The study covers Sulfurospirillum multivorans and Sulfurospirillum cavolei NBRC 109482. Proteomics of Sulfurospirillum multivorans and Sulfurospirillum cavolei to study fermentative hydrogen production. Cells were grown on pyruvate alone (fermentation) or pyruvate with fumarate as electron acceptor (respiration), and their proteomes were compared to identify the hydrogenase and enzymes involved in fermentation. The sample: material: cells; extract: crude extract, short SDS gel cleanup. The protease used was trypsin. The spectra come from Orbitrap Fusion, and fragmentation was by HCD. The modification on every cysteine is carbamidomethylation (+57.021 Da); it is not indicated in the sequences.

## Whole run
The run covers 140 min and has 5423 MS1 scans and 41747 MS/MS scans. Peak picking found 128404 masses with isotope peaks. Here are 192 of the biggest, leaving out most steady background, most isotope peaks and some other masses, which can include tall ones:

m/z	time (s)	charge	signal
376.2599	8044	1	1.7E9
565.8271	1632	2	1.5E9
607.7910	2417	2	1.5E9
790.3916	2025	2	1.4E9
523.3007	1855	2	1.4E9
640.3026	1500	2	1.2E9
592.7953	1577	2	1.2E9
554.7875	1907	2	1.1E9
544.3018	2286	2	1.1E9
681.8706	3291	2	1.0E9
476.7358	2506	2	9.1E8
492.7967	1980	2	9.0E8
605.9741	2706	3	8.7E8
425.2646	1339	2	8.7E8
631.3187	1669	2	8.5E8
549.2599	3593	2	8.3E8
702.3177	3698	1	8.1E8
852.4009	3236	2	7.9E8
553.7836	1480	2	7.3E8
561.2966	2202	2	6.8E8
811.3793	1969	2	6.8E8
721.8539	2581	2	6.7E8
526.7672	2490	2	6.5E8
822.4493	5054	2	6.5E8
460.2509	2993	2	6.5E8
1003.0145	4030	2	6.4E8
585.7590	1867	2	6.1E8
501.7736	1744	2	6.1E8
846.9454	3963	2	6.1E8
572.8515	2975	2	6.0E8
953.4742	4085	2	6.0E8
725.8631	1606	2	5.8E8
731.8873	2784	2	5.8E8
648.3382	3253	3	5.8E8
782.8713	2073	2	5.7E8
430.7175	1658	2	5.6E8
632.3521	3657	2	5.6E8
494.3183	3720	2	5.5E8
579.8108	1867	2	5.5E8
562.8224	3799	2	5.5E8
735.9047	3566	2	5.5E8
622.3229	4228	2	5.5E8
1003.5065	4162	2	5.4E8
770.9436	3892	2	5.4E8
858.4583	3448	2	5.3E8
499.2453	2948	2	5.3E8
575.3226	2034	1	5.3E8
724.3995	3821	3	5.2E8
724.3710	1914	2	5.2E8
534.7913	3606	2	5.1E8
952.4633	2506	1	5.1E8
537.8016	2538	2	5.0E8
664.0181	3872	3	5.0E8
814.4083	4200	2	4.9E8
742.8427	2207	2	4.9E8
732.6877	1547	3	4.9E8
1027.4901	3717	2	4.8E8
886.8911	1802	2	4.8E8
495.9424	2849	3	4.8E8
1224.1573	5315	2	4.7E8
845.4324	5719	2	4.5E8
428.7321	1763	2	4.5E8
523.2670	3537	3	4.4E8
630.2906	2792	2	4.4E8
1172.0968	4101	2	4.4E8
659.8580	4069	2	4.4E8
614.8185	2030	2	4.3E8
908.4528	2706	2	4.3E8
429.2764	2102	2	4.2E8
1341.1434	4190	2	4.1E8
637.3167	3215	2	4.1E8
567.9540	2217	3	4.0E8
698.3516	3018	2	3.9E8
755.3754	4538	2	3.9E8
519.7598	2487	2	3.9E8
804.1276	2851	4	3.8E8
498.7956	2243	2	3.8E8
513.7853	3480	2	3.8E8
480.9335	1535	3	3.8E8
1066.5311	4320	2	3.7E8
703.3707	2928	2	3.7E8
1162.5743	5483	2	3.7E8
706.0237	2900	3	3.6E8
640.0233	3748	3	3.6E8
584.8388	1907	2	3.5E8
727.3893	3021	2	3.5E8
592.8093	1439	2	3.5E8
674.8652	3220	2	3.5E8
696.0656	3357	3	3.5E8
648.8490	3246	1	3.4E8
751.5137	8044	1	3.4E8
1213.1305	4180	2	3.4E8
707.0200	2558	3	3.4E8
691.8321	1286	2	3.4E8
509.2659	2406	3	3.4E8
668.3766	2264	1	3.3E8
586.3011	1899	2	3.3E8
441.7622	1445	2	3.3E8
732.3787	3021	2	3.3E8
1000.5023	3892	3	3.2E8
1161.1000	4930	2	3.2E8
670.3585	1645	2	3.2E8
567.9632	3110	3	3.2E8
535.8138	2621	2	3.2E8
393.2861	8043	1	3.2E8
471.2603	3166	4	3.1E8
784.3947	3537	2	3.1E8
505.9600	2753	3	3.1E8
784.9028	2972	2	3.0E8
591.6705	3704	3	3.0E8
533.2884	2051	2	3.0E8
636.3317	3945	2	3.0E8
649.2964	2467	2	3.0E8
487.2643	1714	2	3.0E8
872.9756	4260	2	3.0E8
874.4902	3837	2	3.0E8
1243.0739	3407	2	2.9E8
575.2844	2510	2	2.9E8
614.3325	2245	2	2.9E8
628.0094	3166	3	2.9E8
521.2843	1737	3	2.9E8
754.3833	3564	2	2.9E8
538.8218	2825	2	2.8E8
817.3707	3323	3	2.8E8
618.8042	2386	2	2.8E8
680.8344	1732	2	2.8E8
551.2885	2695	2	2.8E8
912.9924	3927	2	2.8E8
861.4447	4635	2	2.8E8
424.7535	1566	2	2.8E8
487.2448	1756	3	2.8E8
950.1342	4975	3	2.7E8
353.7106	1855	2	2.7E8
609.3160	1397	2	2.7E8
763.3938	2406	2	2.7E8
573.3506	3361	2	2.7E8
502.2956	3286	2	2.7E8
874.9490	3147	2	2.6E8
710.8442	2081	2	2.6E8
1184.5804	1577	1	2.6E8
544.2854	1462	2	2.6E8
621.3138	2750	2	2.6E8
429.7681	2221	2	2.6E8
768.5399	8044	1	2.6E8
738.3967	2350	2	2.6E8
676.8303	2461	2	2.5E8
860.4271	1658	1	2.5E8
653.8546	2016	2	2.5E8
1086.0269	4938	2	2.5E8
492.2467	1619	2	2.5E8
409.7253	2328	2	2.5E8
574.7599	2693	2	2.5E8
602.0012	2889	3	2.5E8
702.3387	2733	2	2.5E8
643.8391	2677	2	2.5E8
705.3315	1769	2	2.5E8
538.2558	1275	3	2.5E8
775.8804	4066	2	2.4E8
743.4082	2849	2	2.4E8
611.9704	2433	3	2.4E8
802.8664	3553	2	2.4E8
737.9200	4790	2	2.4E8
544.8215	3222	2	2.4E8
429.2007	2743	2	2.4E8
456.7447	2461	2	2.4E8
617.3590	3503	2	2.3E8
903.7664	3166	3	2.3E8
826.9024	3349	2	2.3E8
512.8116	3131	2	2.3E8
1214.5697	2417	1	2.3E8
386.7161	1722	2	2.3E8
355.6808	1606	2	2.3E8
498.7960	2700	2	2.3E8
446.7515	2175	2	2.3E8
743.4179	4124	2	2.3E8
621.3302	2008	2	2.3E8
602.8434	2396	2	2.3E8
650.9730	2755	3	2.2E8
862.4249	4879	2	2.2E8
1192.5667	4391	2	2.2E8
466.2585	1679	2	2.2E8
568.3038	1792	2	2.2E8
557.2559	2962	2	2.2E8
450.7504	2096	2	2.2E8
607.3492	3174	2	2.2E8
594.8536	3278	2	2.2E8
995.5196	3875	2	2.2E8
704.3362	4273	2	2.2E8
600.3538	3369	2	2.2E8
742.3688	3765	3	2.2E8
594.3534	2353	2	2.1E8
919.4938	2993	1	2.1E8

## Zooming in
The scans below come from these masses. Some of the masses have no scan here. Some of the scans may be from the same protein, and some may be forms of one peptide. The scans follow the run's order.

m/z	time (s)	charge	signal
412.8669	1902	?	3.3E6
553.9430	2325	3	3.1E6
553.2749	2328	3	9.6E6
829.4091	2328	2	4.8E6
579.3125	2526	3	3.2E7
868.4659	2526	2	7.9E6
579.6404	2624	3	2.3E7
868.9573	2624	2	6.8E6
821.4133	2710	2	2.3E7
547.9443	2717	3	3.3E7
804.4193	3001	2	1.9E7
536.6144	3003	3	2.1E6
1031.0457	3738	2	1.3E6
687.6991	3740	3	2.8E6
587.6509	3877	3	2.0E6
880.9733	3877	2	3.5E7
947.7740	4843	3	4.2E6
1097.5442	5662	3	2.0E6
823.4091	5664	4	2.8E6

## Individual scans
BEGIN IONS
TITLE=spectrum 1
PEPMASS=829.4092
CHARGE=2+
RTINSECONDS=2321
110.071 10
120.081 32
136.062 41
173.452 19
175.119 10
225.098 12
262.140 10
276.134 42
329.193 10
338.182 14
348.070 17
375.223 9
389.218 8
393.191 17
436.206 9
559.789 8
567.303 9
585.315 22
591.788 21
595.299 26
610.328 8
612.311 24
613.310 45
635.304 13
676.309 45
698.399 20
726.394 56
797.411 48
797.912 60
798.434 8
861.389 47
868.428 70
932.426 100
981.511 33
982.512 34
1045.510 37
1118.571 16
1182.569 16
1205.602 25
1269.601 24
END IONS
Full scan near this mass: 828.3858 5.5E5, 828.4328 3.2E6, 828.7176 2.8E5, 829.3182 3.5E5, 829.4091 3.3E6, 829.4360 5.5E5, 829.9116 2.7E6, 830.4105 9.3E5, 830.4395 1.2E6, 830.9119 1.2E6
Identified fragments: 932.43 [y9], 868.43 [y9-CH4SO], 797.91 [prec-CH4SO++ iso1], 726.39 [b7], 797.41 [prec-CH4SO++], 861.39 [y8], 676.31 [y6], 613.31 [b6], 276.13 [b3], 1045.51 [y10], 982.51 [b10], 981.51 [y10-CH4SO], 120.08 [immonium F], 595.30 [b6-H2O], 1205.60 [y12-CH4SO], 612.31 [y6-CH4SO], 1269.60 [y12], 585.32 [a6], 591.79 [y11++], 698.40 [a7], 393.19 [y3], 1118.57 [y11-CH4SO], 1182.57 [y11], 338.18 [internal ISH], 635.30 [y12++], 225.10 [internal SH], 110.07 [immonium H], 329.19 [y3-CH4SO], 175.12 [y1], 559.79 [y11-CH4SO++], 389.22 [b4]
Suggested sequence: GAFISHIAGQPADM[Oxidation]AR (secure, 99%)
Source protein: 3-amino-5-hydroxybenzoic acid synthase family protein (SMUL_1930, A0AA86E021)

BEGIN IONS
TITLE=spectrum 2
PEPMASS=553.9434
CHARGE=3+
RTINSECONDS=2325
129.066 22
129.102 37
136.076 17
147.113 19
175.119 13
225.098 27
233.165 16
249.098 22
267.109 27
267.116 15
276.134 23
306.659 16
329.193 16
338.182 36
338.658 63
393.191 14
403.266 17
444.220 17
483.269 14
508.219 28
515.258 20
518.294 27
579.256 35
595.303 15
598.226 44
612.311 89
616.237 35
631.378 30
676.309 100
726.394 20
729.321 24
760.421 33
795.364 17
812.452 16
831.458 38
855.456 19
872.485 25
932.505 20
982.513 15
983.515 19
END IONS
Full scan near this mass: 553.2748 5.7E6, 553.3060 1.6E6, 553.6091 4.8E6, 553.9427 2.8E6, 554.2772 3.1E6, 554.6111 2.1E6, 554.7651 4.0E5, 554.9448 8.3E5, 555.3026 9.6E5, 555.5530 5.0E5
Identified fragments: 676.31 [y6], 612.31 [y6-CH4SO], 338.66 [y6++], 338.18 [internal ISH], 579.26 [y5], 508.22 [y4], 276.13 [b3], 129.07 [b2], 726.39 [b7], 515.26 [y5-CH4SO], 983.52 [b10 iso1], 444.22 [y4-CH4SO], 306.66 [y6-CH4SO++], 329.19 [y3-CH4SO], 982.51 [b10], 595.30 [b6-H2O], 393.19 [y3], 175.12 [y1]
Suggested sequence: GAFISHIAGQPADM[Oxidation]AR with an M+2 precursor (secure, 99%)
Source protein: 3-amino-5-hydroxybenzoic acid synthase family protein (SMUL_1930, A0AA86E021)

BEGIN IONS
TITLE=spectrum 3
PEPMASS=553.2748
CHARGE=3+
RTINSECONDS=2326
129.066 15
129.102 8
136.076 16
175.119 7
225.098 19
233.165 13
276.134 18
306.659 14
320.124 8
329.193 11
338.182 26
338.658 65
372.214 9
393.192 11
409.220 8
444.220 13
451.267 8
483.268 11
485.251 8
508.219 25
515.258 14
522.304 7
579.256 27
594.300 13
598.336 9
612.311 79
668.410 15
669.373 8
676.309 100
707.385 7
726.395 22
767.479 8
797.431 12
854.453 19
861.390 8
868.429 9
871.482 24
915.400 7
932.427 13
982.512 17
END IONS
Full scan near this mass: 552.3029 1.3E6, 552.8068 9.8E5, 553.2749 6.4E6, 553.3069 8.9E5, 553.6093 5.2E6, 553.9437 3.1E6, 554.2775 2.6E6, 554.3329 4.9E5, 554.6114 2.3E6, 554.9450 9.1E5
Same neutral mass as scan 1, in a different charge state and at about the same time. The peaks in common include that scan's b3, b7, b10, y1, y3, y6, y8 and y9.
Identified fragments: 676.31 [y6], 612.31 [y6-CH4SO], 338.66 [y6++], 579.26 [y5], 338.18 [internal ISH], 508.22 [y4], 726.40 [b7], 854.45 [b9], 225.10 [internal SH], 276.13 [b3], 982.51 [b10], 129.07 [b2], 306.66 [y6-CH4SO++], 515.26 [y5-CH4SO], 932.43 [y9], 444.22 [y4-CH4SO], 797.43 [b8], 329.19 [y3-CH4SO], 393.19 [y3], 868.43 [y9-CH4SO], 451.27 [internal ISHI], 861.39 [y8], 485.25 [internal FISH], 409.22 [internal SHIA], 175.12 [y1], 915.40 [y9-NH3]
Suggested sequence: GAFISHIAGQPADM[Oxidation]AR (secure, 99%)
Source protein: 3-amino-5-hydroxybenzoic acid synthase family protein (SMUL_1930, A0AA86E021)

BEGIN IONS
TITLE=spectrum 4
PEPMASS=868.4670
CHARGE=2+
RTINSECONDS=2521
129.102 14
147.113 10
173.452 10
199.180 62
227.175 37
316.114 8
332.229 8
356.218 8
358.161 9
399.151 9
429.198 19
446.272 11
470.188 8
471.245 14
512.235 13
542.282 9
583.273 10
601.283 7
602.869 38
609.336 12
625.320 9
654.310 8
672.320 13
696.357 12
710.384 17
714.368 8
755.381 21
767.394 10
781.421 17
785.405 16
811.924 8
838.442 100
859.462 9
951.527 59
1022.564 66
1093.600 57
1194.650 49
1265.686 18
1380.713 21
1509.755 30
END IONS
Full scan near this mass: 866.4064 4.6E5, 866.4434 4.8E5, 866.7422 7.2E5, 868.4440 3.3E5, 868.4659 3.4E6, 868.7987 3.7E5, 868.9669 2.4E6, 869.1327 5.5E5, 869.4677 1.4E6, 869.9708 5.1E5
Identified fragments: 838.44 [y8], 1022.56 [y10], 199.18 [a2], 951.53 [y9], 1093.60 [y11], 1194.65 [y12], 227.18 [b2], 1509.76 [y15], 755.38 [y15++], 1380.71 [y14], 429.20 [internal IEDA], 1265.69 [y13], 710.38 [y6], 781.42 [y7], 785.41 [b8], 471.25 [b4], 129.10 [y1-H2O], 696.36 [b7-H2O], 609.34 [y5], 446.27 [y4], 147.11 [y1], 767.39 [b8-H2O], 542.28 [b5], 859.46 [prec-H2O++], 358.16 [internal IED], 625.32 [b6-H2O], 356.22 [b3], 316.11 [internal EDA], 714.37 [b7], 332.23 [y3], 811.92 [y16++]
Suggested sequence: IIEDATAALGATYNGKK (secure, 99%)
Source protein: 3-amino-5-hydroxybenzoic acid synthase family protein (SMUL_1930, A0AA86E021)

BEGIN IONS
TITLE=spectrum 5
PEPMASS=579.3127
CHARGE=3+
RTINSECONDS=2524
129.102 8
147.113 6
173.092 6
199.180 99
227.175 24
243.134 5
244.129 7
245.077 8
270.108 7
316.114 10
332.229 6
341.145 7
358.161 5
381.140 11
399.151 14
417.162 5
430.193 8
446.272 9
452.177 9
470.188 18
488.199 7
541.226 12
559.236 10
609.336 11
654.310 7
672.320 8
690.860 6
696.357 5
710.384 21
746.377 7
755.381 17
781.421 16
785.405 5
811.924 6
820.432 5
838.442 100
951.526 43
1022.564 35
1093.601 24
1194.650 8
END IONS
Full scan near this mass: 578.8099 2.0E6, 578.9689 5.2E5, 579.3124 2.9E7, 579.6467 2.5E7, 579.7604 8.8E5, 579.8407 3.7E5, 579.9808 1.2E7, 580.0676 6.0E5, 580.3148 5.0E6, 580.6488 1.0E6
Same neutral mass as scan 4, at another charge and at about the same time. Shared peaks include scan 4's y7, y8, y9, y10, y11, y12, y15++ and y16++.
Identified fragments: 838.44 [y8], 199.18 [a2], 951.53 [y9], 1022.56 [y10], 1093.60 [y11], 227.18 [b2], 710.38 [y6], 755.38 [y15++], 781.42 [y7], 609.34 [y5], 316.11 [internal EDA], 446.27 [y4], 1194.65 [y12], 245.08 [internal ED], 129.10 [y1-H2O], 244.13 [internal ATA], 746.38 [y15-H2O++], 811.92 [y16++], 690.86 [y14++], 332.23 [y3], 173.09 [internal AT], 147.11 [y1], 820.43 [y8-H2O], 243.13 [internal IE], 696.36 [b7-H2O], 358.16 [internal IED], 785.41 [b8], 417.16 [internal EDAT]
Suggested sequence: IIEDATAALGATYNGKK (secure, 99%)
Source protein: 3-amino-5-hydroxybenzoic acid synthase family protein (SMUL_1930, A0AA86E021)

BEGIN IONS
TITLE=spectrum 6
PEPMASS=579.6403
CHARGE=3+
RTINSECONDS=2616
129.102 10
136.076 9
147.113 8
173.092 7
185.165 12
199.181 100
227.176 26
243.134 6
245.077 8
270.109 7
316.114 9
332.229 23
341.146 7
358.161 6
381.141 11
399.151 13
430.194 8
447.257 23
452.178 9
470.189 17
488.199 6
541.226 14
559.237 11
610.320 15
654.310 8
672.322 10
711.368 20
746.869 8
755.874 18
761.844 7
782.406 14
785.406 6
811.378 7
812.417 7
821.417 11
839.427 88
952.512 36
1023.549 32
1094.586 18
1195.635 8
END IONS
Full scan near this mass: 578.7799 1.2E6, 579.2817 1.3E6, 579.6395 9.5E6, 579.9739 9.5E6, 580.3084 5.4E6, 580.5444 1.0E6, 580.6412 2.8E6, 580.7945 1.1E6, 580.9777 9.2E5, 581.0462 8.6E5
Relative to scan 4, the neutral mass is about 0.98 Da heavier. Recurring here: scan 4's b2, b8, y1 and y3. Moved by the same mass: that scan's y4 to 447.26, y5 to 610.32, y6 to 711.37, y7 to 782.41, y8 to 839.43.
Identified fragments: 199.18 [a2], 839.43 [y8], 952.51 [y9], 1023.55 [y10], 227.18 [b2], 447.26 [y4], 332.23 [y3], 711.37 [y6], 755.87 [y15++], 1094.59 [y11], 610.32 [y5], 782.41 [y7], 821.42 [y8-H2O], 129.10 [y1-H2O], 316.11 [internal EDA], 136.08 [immonium Y], 245.08 [internal ED], 746.87 [y15-H2O++], 1195.64 [y12], 147.11 [y1], 812.42 [y16++], 173.09 [internal AT], 785.41 [b8], 358.16 [internal IED], 243.13 [internal IE]
Suggested sequence: IIEDATAALGATYN[Deamidated]GKK (secure, 99%)
Source protein: 3-amino-5-hydroxybenzoic acid synthase family protein (SMUL_1930, A0AA86E021)

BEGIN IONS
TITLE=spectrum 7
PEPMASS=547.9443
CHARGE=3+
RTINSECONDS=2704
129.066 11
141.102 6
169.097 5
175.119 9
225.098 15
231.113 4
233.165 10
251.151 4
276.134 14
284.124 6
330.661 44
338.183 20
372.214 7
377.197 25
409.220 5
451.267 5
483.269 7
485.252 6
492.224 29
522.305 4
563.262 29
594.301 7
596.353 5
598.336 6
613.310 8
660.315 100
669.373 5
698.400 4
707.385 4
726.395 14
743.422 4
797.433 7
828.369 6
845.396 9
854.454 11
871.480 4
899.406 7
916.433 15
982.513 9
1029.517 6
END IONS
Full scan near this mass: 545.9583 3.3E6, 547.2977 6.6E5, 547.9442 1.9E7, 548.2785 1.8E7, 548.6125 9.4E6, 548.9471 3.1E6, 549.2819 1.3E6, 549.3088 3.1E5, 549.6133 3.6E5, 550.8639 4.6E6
Relative to scan 3, this peptide measures about 15.99 Da lighter. Recurring here: that scan's b2, b3, b7, b8, b9, b10 and y1. Moved by the same mass, divided by the ion's charge: scan 3's y3 to 377.20, y4 to 492.22, y5 to 563.26, y6 to 660.32, y6++ to 330.66.
Identified fragments: 660.32 [y6], 330.66 [y6++], 492.22 [y4], 563.26 [y5], 377.20 [y3], 338.18 [internal ISH], 916.43 [y9], 225.10 [internal SH], 726.40 [b7], 276.13 [b3], 854.45 [b9], 129.07 [b2], 982.51 [b10], 175.12 [y1], 845.40 [y8], 613.31 [b6], 797.43 [b8], 899.41 [y9-NH3], 485.25 [internal FISH], 1029.52 [y10], 141.10 [internal PA-CO], 284.12 [internal PAD], 828.37 [y8-NH3], 409.22 [internal SHIA], 451.27 [internal ISHI], 169.10 [internal PA], 698.40 [a7], 251.15 [internal HI]
Suggested sequence: GAFISHIAGQPADMAR (secure, 99%)
Source protein: 3-amino-5-hydroxybenzoic acid synthase family protein (SMUL_1930, A0AA86E021)

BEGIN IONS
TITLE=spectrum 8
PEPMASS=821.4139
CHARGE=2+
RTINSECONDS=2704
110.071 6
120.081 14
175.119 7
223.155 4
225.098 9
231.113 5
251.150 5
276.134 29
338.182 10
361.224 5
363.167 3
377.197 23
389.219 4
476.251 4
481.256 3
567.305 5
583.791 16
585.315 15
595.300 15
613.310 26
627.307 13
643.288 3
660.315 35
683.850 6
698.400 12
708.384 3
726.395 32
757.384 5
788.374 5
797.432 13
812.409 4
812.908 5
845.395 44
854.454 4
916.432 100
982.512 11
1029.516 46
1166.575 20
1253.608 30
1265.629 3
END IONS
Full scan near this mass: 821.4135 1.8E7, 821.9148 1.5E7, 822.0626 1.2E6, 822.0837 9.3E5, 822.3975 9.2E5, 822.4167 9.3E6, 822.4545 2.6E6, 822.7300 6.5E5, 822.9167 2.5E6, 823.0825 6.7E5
Same neutral mass as scan 7, at another charge and at about the same time. Recurring here: that scan's b9, b10, y1, y3, y6, y8, y9 and y10.
Identified fragments: 916.43 [y9], 1029.52 [y10], 845.40 [y8], 660.32 [y6], 726.40 [b7], 1253.61 [y12], 276.13 [b3], 613.31 [b6], 377.20 [y3], 1166.58 [y11], 583.79 [y11++], 585.32 [a6], 595.30 [b6-H2O], 120.08 [immonium F], 797.43 [b8], 627.31 [y12++], 698.40 [a7], 982.51 [b10], 338.18 [internal ISH], 225.10 [internal SH], 175.12 [y1], 683.85 [y13++], 110.07 [immonium H], 788.37 [y7], 251.15 [internal HI], 812.91 [prec-NH3++], 757.38 [y14++], 361.22 [a4], 389.22 [b4], 812.41 [prec-H2O++], 854.45 [b9], 223.16 [internal HI-CO], 476.25 [b5], 1265.63 [b13], 708.38 [b7-H2O], 643.29 [y6-NH3]
Suggested sequence: GAFISHIAGQPADMAR (secure, 99%)
Source protein: 3-amino-5-hydroxybenzoic acid synthase family protein (SMUL_1930, A0AA86E021)

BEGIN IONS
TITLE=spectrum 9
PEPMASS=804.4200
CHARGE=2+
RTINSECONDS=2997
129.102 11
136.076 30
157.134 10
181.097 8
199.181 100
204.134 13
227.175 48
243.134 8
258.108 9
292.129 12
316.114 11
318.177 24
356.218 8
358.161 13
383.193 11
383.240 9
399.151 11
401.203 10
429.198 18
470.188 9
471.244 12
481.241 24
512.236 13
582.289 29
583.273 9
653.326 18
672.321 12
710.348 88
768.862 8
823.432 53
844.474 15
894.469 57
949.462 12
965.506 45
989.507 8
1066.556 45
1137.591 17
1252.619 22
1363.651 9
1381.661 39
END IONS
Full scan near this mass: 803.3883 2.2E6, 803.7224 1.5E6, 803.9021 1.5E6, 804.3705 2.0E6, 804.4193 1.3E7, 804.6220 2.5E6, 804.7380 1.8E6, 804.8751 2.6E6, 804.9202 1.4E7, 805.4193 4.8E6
Compared with scan 5, the neutral mass is about 128.09 Da lighter. Recurring here: scan 5's b2. Moved by the same mass: scan 5's y3 to 204.13 (y2 here), y4 to 318.18 (y3 here), y5 to 481.24 (y4 here), y6 to 582.29 (y5 here), y7 to 653.33 (y6 here).
Identified fragments: 199.18 [a2], 710.35 [y7], 894.47 [y9], 823.43 [y8], 227.18 [b2], 965.51 [y10], 1066.56 [y11], 1381.66 [y14], 136.08 [immonium Y], 582.29 [y5], 318.18 [y3], 481.24 [y4], 1252.62 [y13], 653.33 [y6], 429.20 [internal IEDA], 1137.59 [y12], 204.13 [y2], 358.16 [internal IED], 471.24 [b4], 316.11 [internal EDA], 129.10 [y1-H2O], 1363.65 [y14-H2O], 243.13 [internal IE], 356.22 [b3]
Suggested sequence: IIEDATAALGATYNGK (secure, 99%)
Source protein: 3-amino-5-hydroxybenzoic acid synthase family protein (SMUL_1930, A0AA86E021)

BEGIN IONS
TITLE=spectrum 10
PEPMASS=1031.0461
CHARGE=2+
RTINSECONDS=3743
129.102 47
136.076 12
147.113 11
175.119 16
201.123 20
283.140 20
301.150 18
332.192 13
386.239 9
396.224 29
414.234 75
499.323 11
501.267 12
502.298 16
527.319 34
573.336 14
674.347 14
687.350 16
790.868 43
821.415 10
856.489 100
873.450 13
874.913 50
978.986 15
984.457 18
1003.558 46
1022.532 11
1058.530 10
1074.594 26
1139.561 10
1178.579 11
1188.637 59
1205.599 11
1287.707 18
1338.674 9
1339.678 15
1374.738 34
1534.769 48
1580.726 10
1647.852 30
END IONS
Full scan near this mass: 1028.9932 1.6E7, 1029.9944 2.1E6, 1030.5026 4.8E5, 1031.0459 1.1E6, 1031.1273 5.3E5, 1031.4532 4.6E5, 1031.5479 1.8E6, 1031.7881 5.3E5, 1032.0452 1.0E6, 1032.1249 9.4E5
Identified fragments: 856.49 [y8], 414.23 [b4], 1188.64 [y11], 1534.77 [y14], 1003.56 [y9], 527.32 [b5], 1374.74 [y13], 1647.85 [y15], 396.22 [b4-H2O], 1074.59 [y10], 283.14 [b3-H2O], 301.15 [b3], 1287.71 [y12], 175.12 [y1], 687.35 [b6], 502.30 [y4], 573.34 [y5], 873.45 [b8], 1022.53 [prec-NH3++], 1205.60 [b11], 499.32 [a5], 1058.53 [b10], 386.24 [a4]
Suggested sequence: GDKIICSVNAFPSVAEVVR (secure, 99%)
Source protein: 3-amino-5-hydroxybenzoic acid synthase family protein (SMUL_1930, A0AA86E021)

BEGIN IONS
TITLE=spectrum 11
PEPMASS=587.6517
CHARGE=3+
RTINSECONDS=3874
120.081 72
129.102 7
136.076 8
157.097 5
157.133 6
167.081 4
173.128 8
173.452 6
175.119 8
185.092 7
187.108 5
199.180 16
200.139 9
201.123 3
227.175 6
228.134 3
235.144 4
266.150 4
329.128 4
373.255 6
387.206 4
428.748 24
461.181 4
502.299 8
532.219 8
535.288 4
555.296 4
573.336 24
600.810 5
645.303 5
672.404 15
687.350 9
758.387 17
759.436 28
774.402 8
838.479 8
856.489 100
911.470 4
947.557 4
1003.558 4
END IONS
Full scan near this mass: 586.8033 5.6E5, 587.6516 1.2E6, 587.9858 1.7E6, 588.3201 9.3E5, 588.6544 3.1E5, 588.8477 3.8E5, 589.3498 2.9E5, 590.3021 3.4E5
Relative to scan 10, this peptide measures about 300.14 Da lighter. The peaks in common include that scan's y1, y4, y5, y8 and y9. Shifted by that mass: that scan's b5 to 227.18 (b2 here), b6 to 387.21 (b3 here), b10 to 758.39 (b7 here).
Identified fragments: 856.49 [y8], 120.08 [immonium F], 759.44 [y7], 428.75 [y8++], 573.34 [y5], 758.39 [b7], 199.18 [a2], 672.40 [y6], 687.35 [b6], 838.48 [y8-H2O], 502.30 [y4], 175.12 [y1], 185.09 [internal PS], 227.18 [b2], 373.26 [y3], 187.11 [internal SV], 157.10 [internal PS-CO], 167.08 [internal PS-H2O], 555.30 [b5-H2O], 387.21 [b3], 461.18 [internal CSVN], 1003.56 [y9]
Suggested sequence: IICSVNAFPSVAEVVR (secure, 99%)
Source protein: 3-amino-5-hydroxybenzoic acid synthase family protein (SMUL_1930, A0AA86E021)

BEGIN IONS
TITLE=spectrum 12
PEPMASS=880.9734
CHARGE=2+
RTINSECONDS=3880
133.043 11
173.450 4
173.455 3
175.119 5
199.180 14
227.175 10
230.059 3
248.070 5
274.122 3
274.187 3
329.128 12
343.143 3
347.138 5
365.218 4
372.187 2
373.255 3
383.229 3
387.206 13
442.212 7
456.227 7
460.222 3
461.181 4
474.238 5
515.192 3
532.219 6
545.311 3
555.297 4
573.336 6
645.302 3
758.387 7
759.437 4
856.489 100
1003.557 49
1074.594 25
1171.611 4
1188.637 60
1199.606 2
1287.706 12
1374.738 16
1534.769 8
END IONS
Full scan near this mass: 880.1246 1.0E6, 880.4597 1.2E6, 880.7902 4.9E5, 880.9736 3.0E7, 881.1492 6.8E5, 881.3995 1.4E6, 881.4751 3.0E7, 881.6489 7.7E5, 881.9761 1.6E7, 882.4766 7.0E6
The same neutral mass as scan 11, in a different charge state and at about the same time. Shared peaks include scan 11's b3, b7, y1, y3, y5, y7, y8 and y9.
Identified fragments: 856.49 [y8], 1188.64 [y11], 1003.56 [y9], 1074.59 [y10], 1374.74 [y13], 199.18 [a2], 387.21 [b3], 329.13 [internal CSV-H2O], 1287.71 [y12], 133.04 [immonium C(cam)], 227.18 [b2], 1534.77 [y14], 456.23 [b4-H2O], 758.39 [b7], 573.34 [y5], 347.14 [internal CSV], 248.07 [internal CS], 474.24 [b4], 175.12 [y1], 461.18 [internal CSVN], 759.44 [y7], 555.30 [b5-H2O], 1171.61 [y11-NH3], 460.22 [internal ICSV], 230.06 [internal CS-H2O], 274.12 [internal IC], 373.26 [y3], 274.19 [y2], 372.19 [internal SVNA]
Suggested sequence: IICSVNAFPSVAEVVR (secure, 99%)
Source protein: 3-amino-5-hydroxybenzoic acid synthase family protein (SMUL_1930, A0AA86E021)

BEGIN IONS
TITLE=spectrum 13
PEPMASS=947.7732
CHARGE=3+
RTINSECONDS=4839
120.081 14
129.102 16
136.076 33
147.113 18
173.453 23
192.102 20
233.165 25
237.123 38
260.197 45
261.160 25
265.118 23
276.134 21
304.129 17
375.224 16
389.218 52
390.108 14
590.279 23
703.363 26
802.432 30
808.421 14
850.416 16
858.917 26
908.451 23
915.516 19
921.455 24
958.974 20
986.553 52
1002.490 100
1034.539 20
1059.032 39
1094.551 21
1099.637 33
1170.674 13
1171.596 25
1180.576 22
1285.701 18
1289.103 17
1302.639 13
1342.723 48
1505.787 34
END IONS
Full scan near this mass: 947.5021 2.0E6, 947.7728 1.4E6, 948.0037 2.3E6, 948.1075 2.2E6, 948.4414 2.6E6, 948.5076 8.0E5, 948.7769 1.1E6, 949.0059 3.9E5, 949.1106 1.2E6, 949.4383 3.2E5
Identified fragments: 1002.49 [y19++], 260.20 [y2], 1059.03 [y20++], 237.12 [a2], 136.08 [immonium Y], 858.92 [y16++], 1171.60 [y10], 921.46 [y8], 908.45 [y17++], 265.12 [b2], 1180.58 [y23++], 1094.55 [y21++], 1034.54 [y9], 958.97 [y18++], 147.11 [y1], 304.13 [b3-H2O], 1289.10 [y25++], 129.10 [y1-H2O], 375.22 [y3], 850.42 [y7], 390.11 [internal GCGD], 1302.64 [y11]
Suggested sequence: YTGCGDAISTVNGTAAMHLAMCALDLK (secure, 99%)
Source protein: 3-amino-5-hydroxybenzoic acid synthase family protein (SMUL_1930, A0AA86E021)

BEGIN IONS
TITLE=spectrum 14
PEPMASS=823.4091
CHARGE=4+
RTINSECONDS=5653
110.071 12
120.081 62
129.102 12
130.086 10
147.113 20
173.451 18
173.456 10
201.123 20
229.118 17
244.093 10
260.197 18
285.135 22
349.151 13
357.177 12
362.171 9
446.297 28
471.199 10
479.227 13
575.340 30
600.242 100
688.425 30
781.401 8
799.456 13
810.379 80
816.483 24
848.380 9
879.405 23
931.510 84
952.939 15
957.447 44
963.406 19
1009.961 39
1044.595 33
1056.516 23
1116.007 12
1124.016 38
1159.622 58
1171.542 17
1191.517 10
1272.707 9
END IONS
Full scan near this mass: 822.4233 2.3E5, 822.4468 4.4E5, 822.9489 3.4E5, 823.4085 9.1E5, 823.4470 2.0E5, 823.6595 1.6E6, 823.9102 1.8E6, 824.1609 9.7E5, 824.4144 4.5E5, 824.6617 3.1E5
Identified fragments: 600.24 [b5], 931.51 [y8], 810.38 [b7], 120.08 [immonium F], 1159.62 [y10], 957.45 [b8], 1009.96 [b17++], 1124.02 [b19++], 1044.60 [y9], 575.34 [y5], 688.43 [y6], 446.30 [y4], 816.48 [y7], 879.41 [b15++], 1056.52 [b9], 285.14 [b2], 201.12 [internal DI-CO], 147.11 [y1], 260.20 [y2], 1171.54 [b10], 229.12 [internal DI], 952.94 [b16++], 349.15 [b6++], 479.23 [b8++], 799.46 [y7-NH3], 129.10 [y1-H2O], 110.07 [immonium H], 357.18 [internal IDQ], 244.09 [internal DQ], 471.20 [b4], 130.09 [y1-NH3], 362.17 [internal FVD], 1272.71 [y11]
Suggested sequence: HFDAEPIFVDIDKDDFNIDIDQLESVLK (secure, 99%)
Source protein: 3-amino-5-hydroxybenzoic acid synthase family protein (SMUL_1930, A0AA86E021)

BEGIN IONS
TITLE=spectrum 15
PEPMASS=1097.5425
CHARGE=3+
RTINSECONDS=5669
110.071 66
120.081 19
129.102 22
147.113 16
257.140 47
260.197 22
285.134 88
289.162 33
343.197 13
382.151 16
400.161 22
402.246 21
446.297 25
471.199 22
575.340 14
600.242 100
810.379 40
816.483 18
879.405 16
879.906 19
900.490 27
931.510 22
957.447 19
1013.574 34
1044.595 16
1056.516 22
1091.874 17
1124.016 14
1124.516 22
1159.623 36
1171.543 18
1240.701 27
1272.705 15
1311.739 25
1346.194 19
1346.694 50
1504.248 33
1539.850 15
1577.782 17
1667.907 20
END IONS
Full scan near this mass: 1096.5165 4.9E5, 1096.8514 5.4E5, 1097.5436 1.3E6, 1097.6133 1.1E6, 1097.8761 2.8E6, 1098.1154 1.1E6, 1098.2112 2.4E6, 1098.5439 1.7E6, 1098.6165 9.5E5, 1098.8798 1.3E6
The same neutral mass as scan 14, in a different charge state and at about the same time. Recurring here: that scan's y2, y4, y5, y7, y8, y9, y10 and y11.
Identified fragments: 600.24 [b5], 285.13 [b2], 110.07 [immonium H], 1346.69 [y23++ iso1], 257.14 [a2], 810.38 [b7], 1159.62 [y10], 446.30 [y4], 400.16 [b3], 1056.52 [b9], 931.51 [y8], 129.10 [y1-H2O], 260.20 [y2], 1124.52 [b19++ iso1], 471.20 [b4], 879.91 [b15++ iso1], 1346.19 [y23++], 957.45 [b8], 120.08 [immonium F], 816.48 [y7], 1171.54 [b10], 1091.87 [prec-NH3+++], 382.15 [b3-H2O], 147.11 [y1], 1044.60 [y9], 879.41 [b15++], 1272.71 [y11], 575.34 [y5], 1124.02 [b19++]
Suggested sequence: HFDAEPIFVDIDKDDFNIDIDQLESVLK (secure, 99%)
Source protein: 3-amino-5-hydroxybenzoic acid synthase family protein (SMUL_1930, A0AA86E021)
Probable co-eluting peptide: LTAGLAGADLANIINEAALLGGR, 2+, precursor 1097.61. Ions: 289.16 [y3], 343.20 [b4], 402.25 [y4], 900.49 [y9], 1013.57 [y10], 1240.70 [y12], 1311.74 [y13], 1539.85 [y15], 1667.91 [y17]

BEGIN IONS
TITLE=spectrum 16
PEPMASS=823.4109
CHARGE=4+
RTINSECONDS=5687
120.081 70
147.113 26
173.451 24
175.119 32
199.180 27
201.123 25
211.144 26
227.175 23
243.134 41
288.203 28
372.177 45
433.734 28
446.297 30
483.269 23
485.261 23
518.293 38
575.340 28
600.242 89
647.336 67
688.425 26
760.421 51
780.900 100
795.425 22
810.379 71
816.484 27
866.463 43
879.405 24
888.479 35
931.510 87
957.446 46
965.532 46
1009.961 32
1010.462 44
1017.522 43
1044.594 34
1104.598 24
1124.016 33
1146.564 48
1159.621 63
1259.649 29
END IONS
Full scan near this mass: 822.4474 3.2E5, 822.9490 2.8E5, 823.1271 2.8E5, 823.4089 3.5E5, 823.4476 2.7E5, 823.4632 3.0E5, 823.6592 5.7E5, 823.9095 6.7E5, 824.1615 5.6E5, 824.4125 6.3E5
Same precursor as scan 14. Shared peaks include that scan's y1, y4, y5, y6, y7, y8, y9 and y10.
Identified fragments: 600.24 [b5], 931.51 [y8], 810.38 [b7], 120.08 [immonium F], 1159.62 [y10], 957.45 [b8], 1010.46 [b17++ iso1], 243.13 [internal LE], 1044.59 [y9], 1124.02 [b19++], 1009.96 [b17++], 446.30 [y4], 575.34 [y5], 816.48 [y7], 211.14 [internal PI], 147.11 [y1], 688.43 [y6], 879.41 [b15++]
Suggested sequence: HFDAEPIFVDIDKDDFNIDIDQLESVLK (probable, 90%)
Source protein: 3-amino-5-hydroxybenzoic acid synthase family protein (SMUL_1930, A0AA86E021)

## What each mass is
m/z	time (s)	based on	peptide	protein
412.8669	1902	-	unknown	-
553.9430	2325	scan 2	GAFISHIAGQPADM[Oxidation]AR with an M+2 precursor	3-amino-5-hydroxybenzoic acid synthase family protein (A0AA86E021)
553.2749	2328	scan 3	GAFISHIAGQPADM[Oxidation]AR	3-amino-5-hydroxybenzoic acid synthase family protein (A0AA86E021)
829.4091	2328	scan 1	GAFISHIAGQPADM[Oxidation]AR	3-amino-5-hydroxybenzoic acid synthase family protein (A0AA86E021)
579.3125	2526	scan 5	IIEDATAALGATYNGKK	3-amino-5-hydroxybenzoic acid synthase family protein (A0AA86E021)
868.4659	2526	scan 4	IIEDATAALGATYNGKK	3-amino-5-hydroxybenzoic acid synthase family protein (A0AA86E021)
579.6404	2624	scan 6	IIEDATAALGATYN[Deamidated]GKK	3-amino-5-hydroxybenzoic acid synthase family protein (A0AA86E021)
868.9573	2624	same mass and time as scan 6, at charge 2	IIEDATAALGATYN[Deamidated]GKK	3-amino-5-hydroxybenzoic acid synthase family protein (A0AA86E021)
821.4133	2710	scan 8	GAFISHIAGQPADMAR	3-amino-5-hydroxybenzoic acid synthase family protein (A0AA86E021)
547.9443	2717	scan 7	GAFISHIAGQPADMAR	3-amino-5-hydroxybenzoic acid synthase family protein (A0AA86E021)
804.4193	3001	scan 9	IIEDATAALGATYNGK	3-amino-5-hydroxybenzoic acid synthase family protein (A0AA86E021)
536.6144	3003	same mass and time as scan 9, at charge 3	IIEDATAALGATYNGK	3-amino-5-hydroxybenzoic acid synthase family protein (A0AA86E021)
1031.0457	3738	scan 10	GDKIICSVNAFPSVAEVVR	3-amino-5-hydroxybenzoic acid synthase family protein (A0AA86E021)
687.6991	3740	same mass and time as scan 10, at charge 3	GDKIICSVNAFPSVAEVVR	3-amino-5-hydroxybenzoic acid synthase family protein (A0AA86E021)
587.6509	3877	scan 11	IICSVNAFPSVAEVVR	3-amino-5-hydroxybenzoic acid synthase family protein (A0AA86E021)
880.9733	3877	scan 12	IICSVNAFPSVAEVVR	3-amino-5-hydroxybenzoic acid synthase family protein (A0AA86E021)
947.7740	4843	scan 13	YTGCGDAISTVNGTAAMHLAMCALDLK	3-amino-5-hydroxybenzoic acid synthase family protein (A0AA86E021)
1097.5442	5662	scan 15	HFDAEPIFVDIDKDDFNIDIDQLESVLK	3-amino-5-hydroxybenzoic acid synthase family protein (A0AA86E021)
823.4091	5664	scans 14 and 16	HFDAEPIFVDIDKDDFNIDIDQLESVLK	3-amino-5-hydroxybenzoic acid synthase family protein (A0AA86E021)

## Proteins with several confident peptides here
- Scans 1, 2, 3, 4, 5, 6, 7, 8, 9, 10, 11, 12, 13, 14, 15 and 16: 7 peptides of 3-amino-5-hydroxybenzoic acid synthase family protein (SMUL_1930, A0AA86E021). These scans cover residues 41-67, 69-115, 124-139 and 151-167 of its 377 residues.